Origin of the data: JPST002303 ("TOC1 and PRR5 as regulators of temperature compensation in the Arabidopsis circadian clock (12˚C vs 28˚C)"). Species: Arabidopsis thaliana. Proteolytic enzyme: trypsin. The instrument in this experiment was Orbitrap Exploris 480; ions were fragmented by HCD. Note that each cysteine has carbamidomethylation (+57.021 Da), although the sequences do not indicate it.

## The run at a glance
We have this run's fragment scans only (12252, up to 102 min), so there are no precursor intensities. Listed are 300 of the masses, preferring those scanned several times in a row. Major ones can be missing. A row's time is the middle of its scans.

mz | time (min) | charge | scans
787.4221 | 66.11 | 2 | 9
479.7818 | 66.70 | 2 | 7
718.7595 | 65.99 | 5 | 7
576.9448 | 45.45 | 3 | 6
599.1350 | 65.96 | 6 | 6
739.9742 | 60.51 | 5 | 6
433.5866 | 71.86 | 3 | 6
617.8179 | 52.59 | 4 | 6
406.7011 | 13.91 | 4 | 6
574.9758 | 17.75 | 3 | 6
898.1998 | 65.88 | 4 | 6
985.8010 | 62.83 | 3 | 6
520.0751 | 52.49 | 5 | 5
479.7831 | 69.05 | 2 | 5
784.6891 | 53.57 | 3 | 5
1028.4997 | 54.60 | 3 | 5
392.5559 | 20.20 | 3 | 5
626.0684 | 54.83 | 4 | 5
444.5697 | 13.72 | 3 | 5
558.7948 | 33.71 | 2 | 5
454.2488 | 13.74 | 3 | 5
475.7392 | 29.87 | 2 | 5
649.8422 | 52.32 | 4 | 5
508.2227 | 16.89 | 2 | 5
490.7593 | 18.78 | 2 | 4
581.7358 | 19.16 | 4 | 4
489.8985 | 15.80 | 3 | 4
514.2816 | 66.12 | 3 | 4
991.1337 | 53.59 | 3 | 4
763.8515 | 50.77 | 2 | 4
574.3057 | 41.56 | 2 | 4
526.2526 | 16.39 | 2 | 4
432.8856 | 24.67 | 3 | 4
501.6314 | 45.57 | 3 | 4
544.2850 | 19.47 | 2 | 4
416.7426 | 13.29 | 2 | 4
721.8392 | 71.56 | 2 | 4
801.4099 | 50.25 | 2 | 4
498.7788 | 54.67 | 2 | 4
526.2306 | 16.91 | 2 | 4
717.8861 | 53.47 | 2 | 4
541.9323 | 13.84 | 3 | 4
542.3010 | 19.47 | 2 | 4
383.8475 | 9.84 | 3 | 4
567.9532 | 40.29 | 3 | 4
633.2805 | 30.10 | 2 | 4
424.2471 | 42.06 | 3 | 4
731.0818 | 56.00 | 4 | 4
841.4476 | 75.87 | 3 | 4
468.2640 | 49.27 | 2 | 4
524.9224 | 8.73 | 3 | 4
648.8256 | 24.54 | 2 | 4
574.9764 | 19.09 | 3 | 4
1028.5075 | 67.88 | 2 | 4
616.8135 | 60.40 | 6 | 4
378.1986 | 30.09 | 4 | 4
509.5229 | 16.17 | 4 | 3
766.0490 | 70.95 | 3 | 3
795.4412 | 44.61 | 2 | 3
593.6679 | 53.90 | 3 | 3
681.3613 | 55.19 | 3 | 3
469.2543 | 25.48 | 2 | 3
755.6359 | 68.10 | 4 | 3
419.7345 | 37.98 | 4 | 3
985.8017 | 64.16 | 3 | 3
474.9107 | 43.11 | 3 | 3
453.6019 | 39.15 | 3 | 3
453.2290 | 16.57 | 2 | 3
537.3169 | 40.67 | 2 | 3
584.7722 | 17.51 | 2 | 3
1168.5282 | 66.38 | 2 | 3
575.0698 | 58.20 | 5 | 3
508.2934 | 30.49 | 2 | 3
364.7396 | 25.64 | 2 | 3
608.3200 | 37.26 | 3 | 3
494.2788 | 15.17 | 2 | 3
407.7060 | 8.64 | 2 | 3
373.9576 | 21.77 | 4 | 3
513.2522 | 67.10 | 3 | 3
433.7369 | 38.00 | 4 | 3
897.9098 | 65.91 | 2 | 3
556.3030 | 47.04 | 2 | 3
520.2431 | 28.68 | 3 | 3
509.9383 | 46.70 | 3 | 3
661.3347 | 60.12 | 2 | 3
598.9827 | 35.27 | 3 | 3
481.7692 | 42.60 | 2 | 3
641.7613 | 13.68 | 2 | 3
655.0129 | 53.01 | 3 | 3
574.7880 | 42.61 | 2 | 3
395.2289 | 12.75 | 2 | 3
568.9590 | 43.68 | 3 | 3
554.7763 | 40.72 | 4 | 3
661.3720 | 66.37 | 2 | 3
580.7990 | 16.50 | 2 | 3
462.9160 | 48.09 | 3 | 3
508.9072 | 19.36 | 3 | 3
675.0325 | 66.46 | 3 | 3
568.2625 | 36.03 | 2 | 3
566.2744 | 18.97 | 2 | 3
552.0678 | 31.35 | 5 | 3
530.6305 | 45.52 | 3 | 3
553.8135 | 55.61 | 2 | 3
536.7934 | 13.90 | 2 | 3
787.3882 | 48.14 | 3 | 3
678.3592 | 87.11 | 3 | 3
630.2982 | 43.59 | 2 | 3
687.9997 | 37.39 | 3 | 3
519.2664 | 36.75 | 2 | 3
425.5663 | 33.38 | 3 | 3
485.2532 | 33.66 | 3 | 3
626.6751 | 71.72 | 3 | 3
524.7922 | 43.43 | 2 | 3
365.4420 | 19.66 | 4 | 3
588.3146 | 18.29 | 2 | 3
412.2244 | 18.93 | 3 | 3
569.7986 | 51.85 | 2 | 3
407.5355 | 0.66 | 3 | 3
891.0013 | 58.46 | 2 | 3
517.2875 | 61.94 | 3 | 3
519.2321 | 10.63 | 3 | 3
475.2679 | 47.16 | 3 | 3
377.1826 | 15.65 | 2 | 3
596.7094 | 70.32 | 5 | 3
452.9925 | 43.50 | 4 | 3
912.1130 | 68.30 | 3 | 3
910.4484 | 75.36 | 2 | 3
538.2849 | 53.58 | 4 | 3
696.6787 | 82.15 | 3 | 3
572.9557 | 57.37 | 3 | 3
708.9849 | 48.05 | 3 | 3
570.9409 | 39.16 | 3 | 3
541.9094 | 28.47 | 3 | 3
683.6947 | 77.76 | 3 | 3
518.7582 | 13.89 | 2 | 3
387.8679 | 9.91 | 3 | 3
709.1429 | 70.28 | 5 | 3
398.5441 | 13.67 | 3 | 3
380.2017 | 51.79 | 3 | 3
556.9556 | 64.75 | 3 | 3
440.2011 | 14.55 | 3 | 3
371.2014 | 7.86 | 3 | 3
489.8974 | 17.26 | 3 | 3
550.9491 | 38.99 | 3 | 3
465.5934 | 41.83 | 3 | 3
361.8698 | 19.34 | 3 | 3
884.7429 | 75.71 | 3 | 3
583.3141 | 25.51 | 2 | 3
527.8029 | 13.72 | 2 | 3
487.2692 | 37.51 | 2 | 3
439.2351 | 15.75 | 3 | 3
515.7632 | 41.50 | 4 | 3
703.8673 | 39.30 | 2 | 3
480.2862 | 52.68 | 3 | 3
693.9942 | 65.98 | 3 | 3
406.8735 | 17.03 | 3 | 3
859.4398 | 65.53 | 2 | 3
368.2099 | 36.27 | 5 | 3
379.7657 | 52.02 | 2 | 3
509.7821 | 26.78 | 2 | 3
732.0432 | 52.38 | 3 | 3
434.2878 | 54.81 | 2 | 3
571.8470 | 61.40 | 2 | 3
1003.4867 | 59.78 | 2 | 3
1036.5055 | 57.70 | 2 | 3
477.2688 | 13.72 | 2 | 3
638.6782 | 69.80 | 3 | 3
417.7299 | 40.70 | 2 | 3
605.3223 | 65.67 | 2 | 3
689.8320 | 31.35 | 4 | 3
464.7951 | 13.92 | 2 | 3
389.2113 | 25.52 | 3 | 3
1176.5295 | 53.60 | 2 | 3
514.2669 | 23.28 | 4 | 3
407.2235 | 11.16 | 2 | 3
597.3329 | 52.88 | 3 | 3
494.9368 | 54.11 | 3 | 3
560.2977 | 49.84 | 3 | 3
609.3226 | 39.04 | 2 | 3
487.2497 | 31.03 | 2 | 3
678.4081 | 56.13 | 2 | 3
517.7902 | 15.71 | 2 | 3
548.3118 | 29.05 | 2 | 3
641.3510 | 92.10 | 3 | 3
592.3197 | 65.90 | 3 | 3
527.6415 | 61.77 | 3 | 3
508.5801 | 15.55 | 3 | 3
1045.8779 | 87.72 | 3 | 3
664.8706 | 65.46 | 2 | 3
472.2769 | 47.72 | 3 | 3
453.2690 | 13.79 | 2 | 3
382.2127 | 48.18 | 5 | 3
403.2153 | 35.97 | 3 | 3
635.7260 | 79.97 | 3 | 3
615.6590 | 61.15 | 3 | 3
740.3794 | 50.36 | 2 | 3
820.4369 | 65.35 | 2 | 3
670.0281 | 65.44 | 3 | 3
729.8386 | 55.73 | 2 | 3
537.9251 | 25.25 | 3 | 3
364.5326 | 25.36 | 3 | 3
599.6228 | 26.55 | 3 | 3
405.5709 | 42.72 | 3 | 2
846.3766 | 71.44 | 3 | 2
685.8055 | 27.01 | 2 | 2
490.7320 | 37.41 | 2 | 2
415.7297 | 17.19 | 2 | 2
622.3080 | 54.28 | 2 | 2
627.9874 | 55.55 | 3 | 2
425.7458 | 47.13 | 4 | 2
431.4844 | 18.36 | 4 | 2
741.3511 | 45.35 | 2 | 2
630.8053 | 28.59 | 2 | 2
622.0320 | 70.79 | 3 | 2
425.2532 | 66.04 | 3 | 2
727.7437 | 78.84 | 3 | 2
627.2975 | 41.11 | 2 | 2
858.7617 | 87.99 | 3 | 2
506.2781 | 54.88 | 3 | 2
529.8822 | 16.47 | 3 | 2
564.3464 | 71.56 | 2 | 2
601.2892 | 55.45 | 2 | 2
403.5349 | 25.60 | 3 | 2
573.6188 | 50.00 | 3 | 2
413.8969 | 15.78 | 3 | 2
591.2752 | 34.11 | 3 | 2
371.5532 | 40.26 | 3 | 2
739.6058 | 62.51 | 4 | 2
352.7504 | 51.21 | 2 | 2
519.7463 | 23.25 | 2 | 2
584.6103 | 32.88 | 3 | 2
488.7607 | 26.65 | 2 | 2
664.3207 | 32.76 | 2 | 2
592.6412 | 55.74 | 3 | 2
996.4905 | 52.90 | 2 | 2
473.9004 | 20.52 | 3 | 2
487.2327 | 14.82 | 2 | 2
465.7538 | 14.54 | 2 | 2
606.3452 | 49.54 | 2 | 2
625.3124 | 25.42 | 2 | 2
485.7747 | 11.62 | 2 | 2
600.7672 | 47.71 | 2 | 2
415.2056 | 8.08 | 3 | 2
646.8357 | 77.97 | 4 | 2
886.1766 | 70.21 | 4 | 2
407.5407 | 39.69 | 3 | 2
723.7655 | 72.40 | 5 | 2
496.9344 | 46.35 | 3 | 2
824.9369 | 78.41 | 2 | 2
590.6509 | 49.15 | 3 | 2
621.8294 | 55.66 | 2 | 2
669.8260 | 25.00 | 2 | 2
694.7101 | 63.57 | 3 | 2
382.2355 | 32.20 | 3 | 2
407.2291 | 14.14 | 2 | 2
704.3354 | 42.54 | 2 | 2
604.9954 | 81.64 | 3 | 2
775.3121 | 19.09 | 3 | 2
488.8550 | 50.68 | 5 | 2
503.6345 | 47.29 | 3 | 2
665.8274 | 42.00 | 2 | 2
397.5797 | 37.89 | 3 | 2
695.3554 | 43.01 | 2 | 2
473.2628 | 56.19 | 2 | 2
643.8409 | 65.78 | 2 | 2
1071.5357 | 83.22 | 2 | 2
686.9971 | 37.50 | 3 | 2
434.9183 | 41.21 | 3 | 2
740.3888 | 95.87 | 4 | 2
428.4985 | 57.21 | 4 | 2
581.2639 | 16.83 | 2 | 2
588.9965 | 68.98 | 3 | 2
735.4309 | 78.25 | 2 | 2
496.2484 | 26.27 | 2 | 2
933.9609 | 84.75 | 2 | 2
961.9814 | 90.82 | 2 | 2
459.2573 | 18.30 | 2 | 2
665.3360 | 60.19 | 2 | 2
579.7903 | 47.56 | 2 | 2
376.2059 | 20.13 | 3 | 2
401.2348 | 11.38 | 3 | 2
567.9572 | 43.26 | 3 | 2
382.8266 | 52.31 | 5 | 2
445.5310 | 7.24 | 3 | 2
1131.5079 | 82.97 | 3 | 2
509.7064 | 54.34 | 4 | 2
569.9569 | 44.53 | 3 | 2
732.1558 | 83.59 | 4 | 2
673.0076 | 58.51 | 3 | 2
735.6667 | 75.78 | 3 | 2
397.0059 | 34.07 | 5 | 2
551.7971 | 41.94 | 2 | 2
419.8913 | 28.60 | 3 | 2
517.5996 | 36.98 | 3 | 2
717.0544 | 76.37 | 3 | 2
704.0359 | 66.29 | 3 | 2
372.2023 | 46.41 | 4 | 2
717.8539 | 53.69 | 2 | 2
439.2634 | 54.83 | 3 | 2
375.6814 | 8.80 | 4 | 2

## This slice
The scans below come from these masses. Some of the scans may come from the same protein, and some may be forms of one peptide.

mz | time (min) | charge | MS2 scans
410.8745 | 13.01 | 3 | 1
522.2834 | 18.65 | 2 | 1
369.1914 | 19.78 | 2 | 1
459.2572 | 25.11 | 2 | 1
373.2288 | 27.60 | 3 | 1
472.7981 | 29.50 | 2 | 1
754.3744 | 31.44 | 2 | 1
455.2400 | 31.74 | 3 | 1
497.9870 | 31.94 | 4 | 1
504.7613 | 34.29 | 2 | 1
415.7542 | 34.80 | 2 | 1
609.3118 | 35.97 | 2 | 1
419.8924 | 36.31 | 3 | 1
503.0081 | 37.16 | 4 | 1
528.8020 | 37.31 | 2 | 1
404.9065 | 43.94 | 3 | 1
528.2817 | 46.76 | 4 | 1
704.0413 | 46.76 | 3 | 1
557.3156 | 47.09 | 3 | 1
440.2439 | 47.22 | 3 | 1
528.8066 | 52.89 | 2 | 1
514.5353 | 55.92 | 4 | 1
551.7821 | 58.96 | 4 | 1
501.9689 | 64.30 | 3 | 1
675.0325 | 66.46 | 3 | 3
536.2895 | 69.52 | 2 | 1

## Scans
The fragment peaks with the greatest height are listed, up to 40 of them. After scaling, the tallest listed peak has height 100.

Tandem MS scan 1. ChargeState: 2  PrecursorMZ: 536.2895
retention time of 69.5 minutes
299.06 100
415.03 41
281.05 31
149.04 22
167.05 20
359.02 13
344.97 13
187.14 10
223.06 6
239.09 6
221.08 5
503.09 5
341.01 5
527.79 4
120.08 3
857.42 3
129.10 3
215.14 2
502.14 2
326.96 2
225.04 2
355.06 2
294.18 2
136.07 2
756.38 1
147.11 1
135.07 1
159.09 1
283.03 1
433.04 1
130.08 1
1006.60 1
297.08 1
Peptide candidates:
1. TLTSDFLFK (strong, 90%)
Peaks accounted for:
mz,ion
187.14,a2+
120.08,imm(F)
129.10,y1-H2O+
215.14,b2+
294.18,y2+
756.38,y6+
147.11,y1+
130.08,y1-NH3+

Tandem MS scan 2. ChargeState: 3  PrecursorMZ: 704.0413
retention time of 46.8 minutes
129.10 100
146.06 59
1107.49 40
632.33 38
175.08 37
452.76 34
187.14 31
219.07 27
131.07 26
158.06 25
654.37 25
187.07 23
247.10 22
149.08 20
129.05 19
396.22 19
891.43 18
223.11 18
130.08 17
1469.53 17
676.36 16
Peptide candidates:
1. KVLGHQQLVSECVEQLSR (weak, 60%)
2. something else (weak, 40%)
Peaks accounted for:
mz,ion
632.33,y5+
452.76,b8++
396.22,b7++
891.43,y7+

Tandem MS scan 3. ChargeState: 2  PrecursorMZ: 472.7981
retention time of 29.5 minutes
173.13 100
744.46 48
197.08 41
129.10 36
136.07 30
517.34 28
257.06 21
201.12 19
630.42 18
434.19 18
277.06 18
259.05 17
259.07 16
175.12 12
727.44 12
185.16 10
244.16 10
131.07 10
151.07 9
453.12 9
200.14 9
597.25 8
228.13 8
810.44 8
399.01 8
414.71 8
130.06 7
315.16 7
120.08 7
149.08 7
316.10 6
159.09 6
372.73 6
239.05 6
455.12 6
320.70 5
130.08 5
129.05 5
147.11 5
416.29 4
Peptide candidates:
1. SLNLTLRK (very strong, 99%)
Peaks accounted for:
mz,ion
173.13,a2+
744.46,y6+
129.10,y1-H2O+
517.34,y4+
201.12,b2+
630.42,y5+
727.44,y6-NH3+
200.14,int LN-CO
228.13,int LN
315.16,b3+
372.73,y6++
130.08,y1-NH3+
147.11,y1+
416.29,y3+

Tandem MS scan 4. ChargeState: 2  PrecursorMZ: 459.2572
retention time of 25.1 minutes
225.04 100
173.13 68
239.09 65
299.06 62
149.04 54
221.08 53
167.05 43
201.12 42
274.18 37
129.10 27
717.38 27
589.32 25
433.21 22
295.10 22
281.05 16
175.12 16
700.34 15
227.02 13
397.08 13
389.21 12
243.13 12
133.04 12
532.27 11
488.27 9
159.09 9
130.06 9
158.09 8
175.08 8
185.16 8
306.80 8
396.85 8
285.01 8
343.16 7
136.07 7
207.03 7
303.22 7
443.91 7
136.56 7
Peptide candidates:
1. SLQTVDVR (very strong, 99%)
Peaks accounted for:
mz,ion
173.13,a2+
201.12,b2+
274.18,y2+
717.38,y6+
589.32,y5+
175.12,y1+
389.21,y3+
158.09,y1-NH3+

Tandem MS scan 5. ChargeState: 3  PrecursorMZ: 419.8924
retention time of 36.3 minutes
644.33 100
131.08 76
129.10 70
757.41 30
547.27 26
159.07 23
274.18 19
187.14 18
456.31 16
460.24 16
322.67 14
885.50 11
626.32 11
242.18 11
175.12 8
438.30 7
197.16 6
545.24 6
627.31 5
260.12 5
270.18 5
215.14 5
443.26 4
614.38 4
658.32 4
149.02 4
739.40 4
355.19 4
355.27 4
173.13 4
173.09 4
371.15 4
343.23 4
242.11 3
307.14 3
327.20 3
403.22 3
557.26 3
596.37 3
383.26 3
Peptide candidates: unassigned

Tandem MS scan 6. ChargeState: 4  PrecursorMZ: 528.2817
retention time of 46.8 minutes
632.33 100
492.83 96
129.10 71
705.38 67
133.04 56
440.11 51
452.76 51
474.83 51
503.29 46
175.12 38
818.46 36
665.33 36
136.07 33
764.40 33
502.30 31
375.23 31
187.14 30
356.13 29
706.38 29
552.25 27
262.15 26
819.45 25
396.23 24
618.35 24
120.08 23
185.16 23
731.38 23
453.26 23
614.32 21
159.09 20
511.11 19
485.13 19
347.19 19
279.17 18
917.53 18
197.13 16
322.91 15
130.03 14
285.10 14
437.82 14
Peptide candidates:
1. KVLGHQQLVSECVEQLSR (strong, 90%)
Peaks accounted for:
mz,ion
632.33,y5+
133.04,imm(C(cam))
452.76,b8++
503.29,y4+
175.12,y1+
502.30,b9++
375.23,y3+
262.15,y2+
396.23,b7++
731.38,b13-NH3++
614.32,y5-H2O+
Probably mixed in: M[Oxidation]HAPVLVLSDSLKR [z=3] - b2+ 285.10, b3+ 356.13, y5+ 618.35, b6+ 665.33, y6+ 705.38, b7+ 764.40, y7+ 818.46, y8+ 917.53

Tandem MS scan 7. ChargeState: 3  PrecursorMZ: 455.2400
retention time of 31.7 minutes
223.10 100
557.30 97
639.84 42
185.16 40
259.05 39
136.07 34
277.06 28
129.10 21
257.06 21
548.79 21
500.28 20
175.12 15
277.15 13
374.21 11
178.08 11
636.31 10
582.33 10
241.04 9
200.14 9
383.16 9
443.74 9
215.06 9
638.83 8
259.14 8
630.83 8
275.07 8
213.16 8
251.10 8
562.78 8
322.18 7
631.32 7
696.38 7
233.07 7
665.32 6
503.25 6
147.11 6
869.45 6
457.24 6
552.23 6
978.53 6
Peptide candidates:
1. SYNLNRLEAQR (very strong, 99%)
Peaks accounted for:
mz,ion
223.10,a2+
557.30,y9++
136.07,imm(Y)
548.79,y9-NH3++
500.28,y8++
175.12,y1+
374.21,y3+
443.74,y7++
638.83,y10++
251.10,b2+
503.25,y4+
869.45,y7-NH3+

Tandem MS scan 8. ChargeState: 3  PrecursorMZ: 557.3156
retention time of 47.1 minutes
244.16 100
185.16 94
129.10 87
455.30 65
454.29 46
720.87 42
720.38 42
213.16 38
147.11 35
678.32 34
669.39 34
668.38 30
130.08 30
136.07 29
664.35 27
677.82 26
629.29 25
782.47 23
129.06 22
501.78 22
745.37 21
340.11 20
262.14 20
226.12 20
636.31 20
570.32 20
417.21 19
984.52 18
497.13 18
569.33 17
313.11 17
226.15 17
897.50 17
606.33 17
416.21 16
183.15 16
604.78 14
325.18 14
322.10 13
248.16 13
Peptide candidates: no peptide assigned

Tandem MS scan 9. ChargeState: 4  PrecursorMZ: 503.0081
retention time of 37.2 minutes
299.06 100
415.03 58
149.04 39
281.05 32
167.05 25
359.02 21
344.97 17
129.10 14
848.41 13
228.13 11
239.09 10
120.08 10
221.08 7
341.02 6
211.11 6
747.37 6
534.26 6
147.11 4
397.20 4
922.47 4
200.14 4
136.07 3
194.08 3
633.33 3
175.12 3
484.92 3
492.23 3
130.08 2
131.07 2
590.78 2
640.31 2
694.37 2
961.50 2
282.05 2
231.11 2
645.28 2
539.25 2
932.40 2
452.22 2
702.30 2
Peptide candidates:
1. VQFSKETNNLTNVHSYK (very strong, 99%)
Peaks accounted for:
mz,ion
129.10,y1-H2O+
848.41,y7+
228.13,b2+
120.08,imm(F)
211.11,b2-NH3+
747.37,y6+
534.26,y4+
147.11,y1+
397.20,y3+
200.14,a2+
136.07,imm(Y)
130.08,y1-NH3+
961.50,y8+

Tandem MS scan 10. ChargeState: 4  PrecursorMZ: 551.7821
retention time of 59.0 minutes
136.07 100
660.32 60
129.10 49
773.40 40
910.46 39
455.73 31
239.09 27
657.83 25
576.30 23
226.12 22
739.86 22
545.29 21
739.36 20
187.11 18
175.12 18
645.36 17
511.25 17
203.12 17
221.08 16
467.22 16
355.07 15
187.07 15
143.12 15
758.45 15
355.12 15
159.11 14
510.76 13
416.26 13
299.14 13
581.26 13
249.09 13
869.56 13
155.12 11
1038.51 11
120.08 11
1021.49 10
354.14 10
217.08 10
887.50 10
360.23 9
Peptide candidates:
1. QGEGLNKYYLQHLDELQR (strong, 90%)
Peaks accounted for:
mz,ion
136.07,imm(Y)
660.32,y5+
773.40,y6+
910.46,y7+
455.73,y7++
657.83,y10++
576.30,y9++
739.86,y11++ iso1
545.29,y4+
739.36,y11++
175.12,y1+
511.25,y8-NH3++
467.22,b5-H2O+
187.07,int GE
355.12,b4-NH3+
510.76,y8-H2O++
416.26,y3+
581.26,b6-H2O+
1038.51,y8+
1021.49,y8-NH3+
354.14,b4-H2O+

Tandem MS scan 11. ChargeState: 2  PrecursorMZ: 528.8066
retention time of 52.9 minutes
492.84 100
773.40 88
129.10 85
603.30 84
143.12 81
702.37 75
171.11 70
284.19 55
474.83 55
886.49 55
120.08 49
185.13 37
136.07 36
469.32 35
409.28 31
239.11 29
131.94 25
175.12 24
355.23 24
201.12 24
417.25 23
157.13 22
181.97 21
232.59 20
Peptide candidates:
1. AVLAVADLER (very strong, 99%)
Peaks accounted for:
mz,ion
773.40,y7+
603.30,y5+
143.12,a2+
702.37,y6+
171.11,b2+
284.19,b3+
886.49,y8+
185.13,int LA
175.12,y1+
355.23,b4+
417.25,y3+
157.13,int LA-CO

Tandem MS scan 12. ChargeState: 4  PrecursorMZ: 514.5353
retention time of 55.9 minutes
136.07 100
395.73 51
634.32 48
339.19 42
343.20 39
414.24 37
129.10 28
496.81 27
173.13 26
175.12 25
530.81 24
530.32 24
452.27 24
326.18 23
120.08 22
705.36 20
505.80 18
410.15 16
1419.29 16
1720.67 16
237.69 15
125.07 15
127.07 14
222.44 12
Peptide candidates:
1. RLNHGVLLVGYGAAGYAPAR (strong, 90%)
Peaks accounted for:
mz,ion
136.07,imm(Y)
395.73,b7++
634.32,y6+
339.19,b6++
343.20,y3+
414.24,y4+
175.12,y1+
530.32,b10++
452.27,b8++
326.18,y3-NH3+
705.36,y7+

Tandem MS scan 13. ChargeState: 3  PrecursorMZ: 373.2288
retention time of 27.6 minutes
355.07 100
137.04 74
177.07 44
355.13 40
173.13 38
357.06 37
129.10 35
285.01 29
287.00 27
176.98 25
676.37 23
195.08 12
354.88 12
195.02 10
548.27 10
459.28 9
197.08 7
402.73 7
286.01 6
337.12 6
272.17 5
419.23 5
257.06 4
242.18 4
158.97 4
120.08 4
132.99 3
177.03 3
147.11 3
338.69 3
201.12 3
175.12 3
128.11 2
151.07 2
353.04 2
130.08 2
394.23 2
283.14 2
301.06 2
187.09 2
Peptide candidates:
1. SILKKEFPR (very strong, 99%)
Peaks accounted for:
mz,ion
173.13,a2+
676.37,y5+
548.27,y4+
459.28,y7++
402.73,y6++
272.17,y2+
419.23,y3+
120.08,imm(F)
338.69,y5++
201.12,b2+
175.12,y1+
394.23,y6-NH3++

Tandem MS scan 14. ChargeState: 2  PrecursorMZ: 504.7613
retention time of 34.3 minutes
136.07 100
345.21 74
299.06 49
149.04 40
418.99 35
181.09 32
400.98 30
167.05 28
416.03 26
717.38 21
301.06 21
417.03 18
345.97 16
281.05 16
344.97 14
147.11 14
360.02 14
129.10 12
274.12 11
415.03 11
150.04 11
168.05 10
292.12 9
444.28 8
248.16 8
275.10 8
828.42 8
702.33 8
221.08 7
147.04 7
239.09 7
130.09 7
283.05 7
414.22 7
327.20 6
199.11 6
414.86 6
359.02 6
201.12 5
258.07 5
Peptide candidates:
1. YQSWVPTK (very strong, 99%)
Peaks accounted for:
mz,ion
136.07,imm(Y)
345.21,y3+
717.38,y6+
147.11,y1+
129.10,y1-H2O+
274.12,b2-H2O+
292.12,b2+
444.28,y4+
248.16,y2+
275.10,b2-NH3+
828.42,y7-NH3+
130.09,y1-NH3+
414.22,y7-H2O++
327.20,y3-H2O+

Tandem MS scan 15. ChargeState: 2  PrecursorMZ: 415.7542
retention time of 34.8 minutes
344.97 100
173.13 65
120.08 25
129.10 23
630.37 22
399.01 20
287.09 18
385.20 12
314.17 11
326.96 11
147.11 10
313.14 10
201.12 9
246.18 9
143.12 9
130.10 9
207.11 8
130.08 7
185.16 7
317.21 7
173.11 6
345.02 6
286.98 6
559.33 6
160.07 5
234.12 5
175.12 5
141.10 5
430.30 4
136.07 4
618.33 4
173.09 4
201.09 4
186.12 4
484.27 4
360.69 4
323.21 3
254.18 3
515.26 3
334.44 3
Peptide candidates:
1. SLAEIAVK (strong, 90%)
Peaks accounted for:
mz,ion
173.13,a2+
129.10,y1-H2O+
630.37,y6+
385.20,int AEIA
314.17,int LAE
147.11,y1+
201.12,b2+
246.18,y2+
130.08,y1-NH3+
317.21,y3+
430.30,y4+

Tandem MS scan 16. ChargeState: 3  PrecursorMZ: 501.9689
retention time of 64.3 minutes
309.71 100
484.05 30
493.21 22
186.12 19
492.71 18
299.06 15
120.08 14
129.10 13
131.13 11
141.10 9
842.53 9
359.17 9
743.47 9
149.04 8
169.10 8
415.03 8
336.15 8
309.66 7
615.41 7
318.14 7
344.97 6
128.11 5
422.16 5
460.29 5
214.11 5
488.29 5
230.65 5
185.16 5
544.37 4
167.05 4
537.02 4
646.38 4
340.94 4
Peptide candidates:
1. NVSTFLVQAGLVKK (strong, 90%)
Peaks accounted for:
mz,ion
186.12,a2+
120.08,imm(F)
129.10,y1-H2O+
842.53,y8+
743.47,y7+
615.41,y6+
214.11,b2+
544.37,y5+

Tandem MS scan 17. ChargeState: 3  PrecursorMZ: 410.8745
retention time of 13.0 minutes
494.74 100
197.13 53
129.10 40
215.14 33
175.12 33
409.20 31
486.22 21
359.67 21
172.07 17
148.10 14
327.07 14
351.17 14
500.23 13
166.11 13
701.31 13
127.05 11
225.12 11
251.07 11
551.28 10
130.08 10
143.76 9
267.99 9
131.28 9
Peptide candidates:
1. ELGNVEEERR (very strong, 99%)
Peaks accounted for:
mz,ion
494.74,y8++
215.14,a2+
175.12,y1+
409.20,y6++
486.22,y8-NH3++
359.67,y5++
172.07,int GN
166.11,y2++
701.31,y5-NH3+
225.12,b2-H2O+
551.28,y9++

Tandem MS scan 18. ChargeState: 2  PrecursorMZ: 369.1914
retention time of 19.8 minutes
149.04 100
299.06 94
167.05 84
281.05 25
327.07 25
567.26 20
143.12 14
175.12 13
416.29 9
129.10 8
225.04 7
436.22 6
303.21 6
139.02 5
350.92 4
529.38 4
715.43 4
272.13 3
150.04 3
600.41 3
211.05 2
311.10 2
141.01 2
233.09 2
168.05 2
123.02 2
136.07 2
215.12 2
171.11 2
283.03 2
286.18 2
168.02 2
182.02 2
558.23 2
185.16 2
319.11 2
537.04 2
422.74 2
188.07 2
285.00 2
Peptide candidates:
1. GLGGFMR (moderate, 75%)
2. something else (very weak, 25%)
Peaks accounted for:
mz,ion
567.26,y5+
143.12,a2+
175.12,y1+
171.11,b2+

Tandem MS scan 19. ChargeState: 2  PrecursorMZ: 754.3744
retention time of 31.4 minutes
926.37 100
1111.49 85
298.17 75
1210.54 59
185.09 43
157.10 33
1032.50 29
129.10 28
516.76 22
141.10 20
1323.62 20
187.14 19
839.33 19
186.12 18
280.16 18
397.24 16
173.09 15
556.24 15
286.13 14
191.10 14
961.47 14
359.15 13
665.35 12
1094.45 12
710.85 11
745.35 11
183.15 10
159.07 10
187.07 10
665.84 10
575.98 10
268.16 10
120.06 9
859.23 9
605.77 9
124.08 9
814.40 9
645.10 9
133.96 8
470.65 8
Peptide candidates:
1. SLPVFTFSDETHK (strong, 85%)
2. SPLVFTFSDETHK (very weak, 5%)
Two adjacent residues could be the other way round.
Peaks accounted for (best match):
mz,ion
1111.49,y9+
298.17,b3+
280.16,b3-H2O+
710.85,y12++

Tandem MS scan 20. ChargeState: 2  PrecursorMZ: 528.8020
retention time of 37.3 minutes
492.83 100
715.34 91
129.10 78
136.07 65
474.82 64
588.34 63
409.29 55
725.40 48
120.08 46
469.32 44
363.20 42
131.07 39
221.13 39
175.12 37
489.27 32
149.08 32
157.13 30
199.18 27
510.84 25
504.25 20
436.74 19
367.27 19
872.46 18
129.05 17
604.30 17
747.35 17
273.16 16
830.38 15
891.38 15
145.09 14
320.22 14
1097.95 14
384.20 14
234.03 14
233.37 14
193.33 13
Peptide candidates:
1. AIFHVLSNR (very strong, 99%)
Peaks accounted for:
mz,ion
588.34,y5+
725.40,y6+
120.08,imm(F)
363.20,y6++
175.12,y1+
489.27,y4+
157.13,a2+
436.74,y7++
872.46,y7+
384.20,int FHV

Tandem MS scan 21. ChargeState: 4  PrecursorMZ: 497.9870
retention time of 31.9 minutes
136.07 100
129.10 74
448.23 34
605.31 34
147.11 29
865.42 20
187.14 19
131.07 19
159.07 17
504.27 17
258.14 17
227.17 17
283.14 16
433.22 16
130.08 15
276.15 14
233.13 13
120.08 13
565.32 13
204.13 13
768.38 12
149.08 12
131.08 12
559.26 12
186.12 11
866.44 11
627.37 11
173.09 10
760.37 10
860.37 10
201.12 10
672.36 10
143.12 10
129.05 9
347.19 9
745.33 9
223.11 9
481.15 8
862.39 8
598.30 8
Peptide candidates:
1. TGGLMKEEDYPYTGKDGK (strong, 90%)
Peaks accounted for:
mz,ion
136.07,imm(Y)
129.10,y1-H2O+
605.31,y6+
147.11,y1+
865.42,y8+
159.07,b2+
504.27,y5+
433.22,y8++
130.08,y1-NH3+
204.13,y2+
768.38,y7+
131.08,a2+
186.12,y2-H2O+

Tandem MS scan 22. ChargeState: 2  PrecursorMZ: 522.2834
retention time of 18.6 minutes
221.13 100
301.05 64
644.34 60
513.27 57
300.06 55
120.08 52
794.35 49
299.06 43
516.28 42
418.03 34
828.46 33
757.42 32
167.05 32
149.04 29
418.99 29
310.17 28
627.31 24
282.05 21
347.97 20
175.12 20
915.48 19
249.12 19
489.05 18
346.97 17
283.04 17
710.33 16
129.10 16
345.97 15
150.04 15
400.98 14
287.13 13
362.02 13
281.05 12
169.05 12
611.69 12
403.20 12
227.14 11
Peptide candidates:
1. QSAIQLNNR (very strong, 99%)
Peaks accounted for:
mz,ion
644.34,y5+
513.27,parent-H2O++
516.28,y4+
828.46,y7+
757.42,y6+
627.31,y5-NH3+
175.12,y1+
915.48,y8+
287.13,b3+
403.20,y3+

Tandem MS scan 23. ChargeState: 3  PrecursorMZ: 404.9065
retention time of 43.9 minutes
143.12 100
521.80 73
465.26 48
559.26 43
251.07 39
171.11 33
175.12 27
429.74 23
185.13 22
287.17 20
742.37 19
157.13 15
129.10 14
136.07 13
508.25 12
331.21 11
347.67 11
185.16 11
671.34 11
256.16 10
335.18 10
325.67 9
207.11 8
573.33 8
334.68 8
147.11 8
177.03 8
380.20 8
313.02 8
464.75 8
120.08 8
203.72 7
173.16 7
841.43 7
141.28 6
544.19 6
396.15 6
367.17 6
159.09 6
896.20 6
Relative to scan 11, the neutral mass is about 156.10 Da heavier. Shared peaks include that scan's b2+ and y1+. Moved by the same mass: scan 11's y3+ to 573.33 (y4+ here).
Peptide candidates:
1. AVLAVADLERR (very strong, 99%)
Peaks accounted for:
mz,ion
143.12,a2+
521.80,y9++
465.26,y8++
171.11,b2+
175.12,y1+
429.74,y7++
185.13,int LA
287.17,y4++
742.37,y6-NH3+
157.13,int LA-CO
331.21,y2+
671.34,y5-NH3+
573.33,y4+
380.20,y6++

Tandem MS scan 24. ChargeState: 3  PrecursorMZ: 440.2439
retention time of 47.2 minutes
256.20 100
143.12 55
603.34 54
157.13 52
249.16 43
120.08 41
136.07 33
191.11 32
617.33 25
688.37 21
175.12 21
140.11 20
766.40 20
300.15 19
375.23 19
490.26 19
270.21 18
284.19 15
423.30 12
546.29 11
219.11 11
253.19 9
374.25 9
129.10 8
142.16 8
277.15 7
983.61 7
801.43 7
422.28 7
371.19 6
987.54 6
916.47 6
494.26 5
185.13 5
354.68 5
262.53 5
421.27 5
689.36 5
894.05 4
Peptide candidates:
1. AFLADLAAGDAKR (very strong, 99%)
Peaks accounted for:
mz,ion
120.08,imm(F)
191.11,a2+
617.33,y6+
688.37,y7+
175.12,y1+
300.15,int LAD
546.29,y5+
219.11,b2+
374.25,y3+
371.19,int ADLA
916.47,y9+
494.26,y10++

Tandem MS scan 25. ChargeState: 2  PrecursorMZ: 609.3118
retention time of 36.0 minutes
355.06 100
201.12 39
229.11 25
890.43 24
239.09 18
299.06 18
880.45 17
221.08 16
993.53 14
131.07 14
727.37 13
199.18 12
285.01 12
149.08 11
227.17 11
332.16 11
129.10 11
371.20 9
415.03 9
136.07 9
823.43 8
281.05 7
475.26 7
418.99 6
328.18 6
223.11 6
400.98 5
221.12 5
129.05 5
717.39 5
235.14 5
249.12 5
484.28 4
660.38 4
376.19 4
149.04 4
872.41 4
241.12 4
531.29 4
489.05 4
Peptide candidates:
1. DLVYNELHSK (strong, 90%)
Peaks accounted for:
mz,ion
201.12,a2+
229.11,b2+
890.43,y7+
727.37,y6+
129.10,y1-H2O+
371.20,y3+
136.07,imm(Y)
328.18,b3+
484.28,y4+
872.41,y7-H2O+

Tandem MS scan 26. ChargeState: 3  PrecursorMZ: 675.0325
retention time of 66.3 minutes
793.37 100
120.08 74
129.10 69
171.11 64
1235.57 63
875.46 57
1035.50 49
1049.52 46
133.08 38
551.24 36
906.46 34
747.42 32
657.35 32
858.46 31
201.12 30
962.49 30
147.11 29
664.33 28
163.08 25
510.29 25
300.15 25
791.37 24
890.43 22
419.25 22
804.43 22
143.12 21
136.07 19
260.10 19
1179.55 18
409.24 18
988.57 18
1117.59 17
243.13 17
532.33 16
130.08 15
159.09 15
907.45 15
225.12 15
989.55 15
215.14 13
Peptide candidates: no confident match

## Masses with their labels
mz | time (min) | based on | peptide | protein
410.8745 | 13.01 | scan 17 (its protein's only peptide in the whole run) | ELGNVEEERR | STA1 (rests on one peptide)
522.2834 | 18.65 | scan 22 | QSAIQLNNR | PVA11
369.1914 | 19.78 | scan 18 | GLGGFMR (uncertain) | At3g03100, if the peptide is right
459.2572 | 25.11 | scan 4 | SLQTVDVR | HIPP25
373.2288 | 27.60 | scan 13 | SILKKEFPR | RPL28A
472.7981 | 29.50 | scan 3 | SLNLTLRK | adenosine kinase (A0A7G2F5E9) (or a close relative)
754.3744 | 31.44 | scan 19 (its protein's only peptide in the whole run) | SLPVFTFSDETHK | ATL2 (rests on one peptide)
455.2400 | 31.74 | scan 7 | SYNLNRLEAQR | RPT6B
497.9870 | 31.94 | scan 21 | TGGLMKEEDYPYTGKDGK | RD19A
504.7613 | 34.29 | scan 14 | YQSWVPTK | At3g03100
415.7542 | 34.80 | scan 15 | SLAEIAVK | CCT5
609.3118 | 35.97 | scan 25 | DLVYNELHSK | CUL1
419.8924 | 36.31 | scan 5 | unlabelled | -
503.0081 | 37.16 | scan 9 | VQFSKETNNLTNVHSYK | RPL28A
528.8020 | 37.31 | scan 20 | AIFHVLSNR | PTAC7
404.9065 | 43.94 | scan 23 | AVLAVADLERR | CCT5
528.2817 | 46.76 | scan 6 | KVLGHQQLVSECVEQLSR | CUL1
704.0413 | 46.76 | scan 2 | KVLGHQQLVSECVEQLSR (uncertain) | CUL1, if the peptide is right
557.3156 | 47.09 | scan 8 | unlabelled | -
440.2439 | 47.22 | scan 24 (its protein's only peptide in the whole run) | AFLADLAAGDAKR | SUC1 (rests on one peptide)
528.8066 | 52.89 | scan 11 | AVLAVADLER | CCT5
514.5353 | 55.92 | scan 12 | RLNHGVLLVGYGAAGYAPAR | RD19A
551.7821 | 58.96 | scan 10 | QGEGLNKYYLQHLDELQR | RPT6B
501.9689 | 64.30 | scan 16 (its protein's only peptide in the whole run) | NVSTFLVQAGLVKK | At4g27130 (or a close relative) (rests on one peptide)
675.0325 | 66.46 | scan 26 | unlabelled | -
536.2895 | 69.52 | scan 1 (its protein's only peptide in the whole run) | TLTSDFLFK | NPR5 (or a close relative) (rests on one peptide)

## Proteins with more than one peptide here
- Scans 6 and 25: 2 peptides of Cullin-1 (CUL1, Q94AH6). These scans cover residues 138-147 and 685-702 of its 738 residues. Scan 2 may belong here too.
- Scans 7 and 10: 2 peptides of 26S proteasome regulatory subunit 8 homolog B (RPT6B, Q94BQ2). These scans cover residues 28-45 and 51-61 of its 419 residues.
- Scans 9 and 13: 2 peptides of Large ribosomal subunit protein eL28z (RPL28A, O82204). These scans cover residues 31-47 and 88-96 of its 143 residues.
- Scans 11, 15 and 23: 3 peptides of T-complex protein 1 subunit epsilon (CCT5, O04450). These scans cover residues 180-198 of its 535 residues.
- Scans 12 and 21: 2 peptides of Cysteine protease RD19A (RD19A, P43296). These scans cover residues 221-238 and 299-318 of its 368 residues.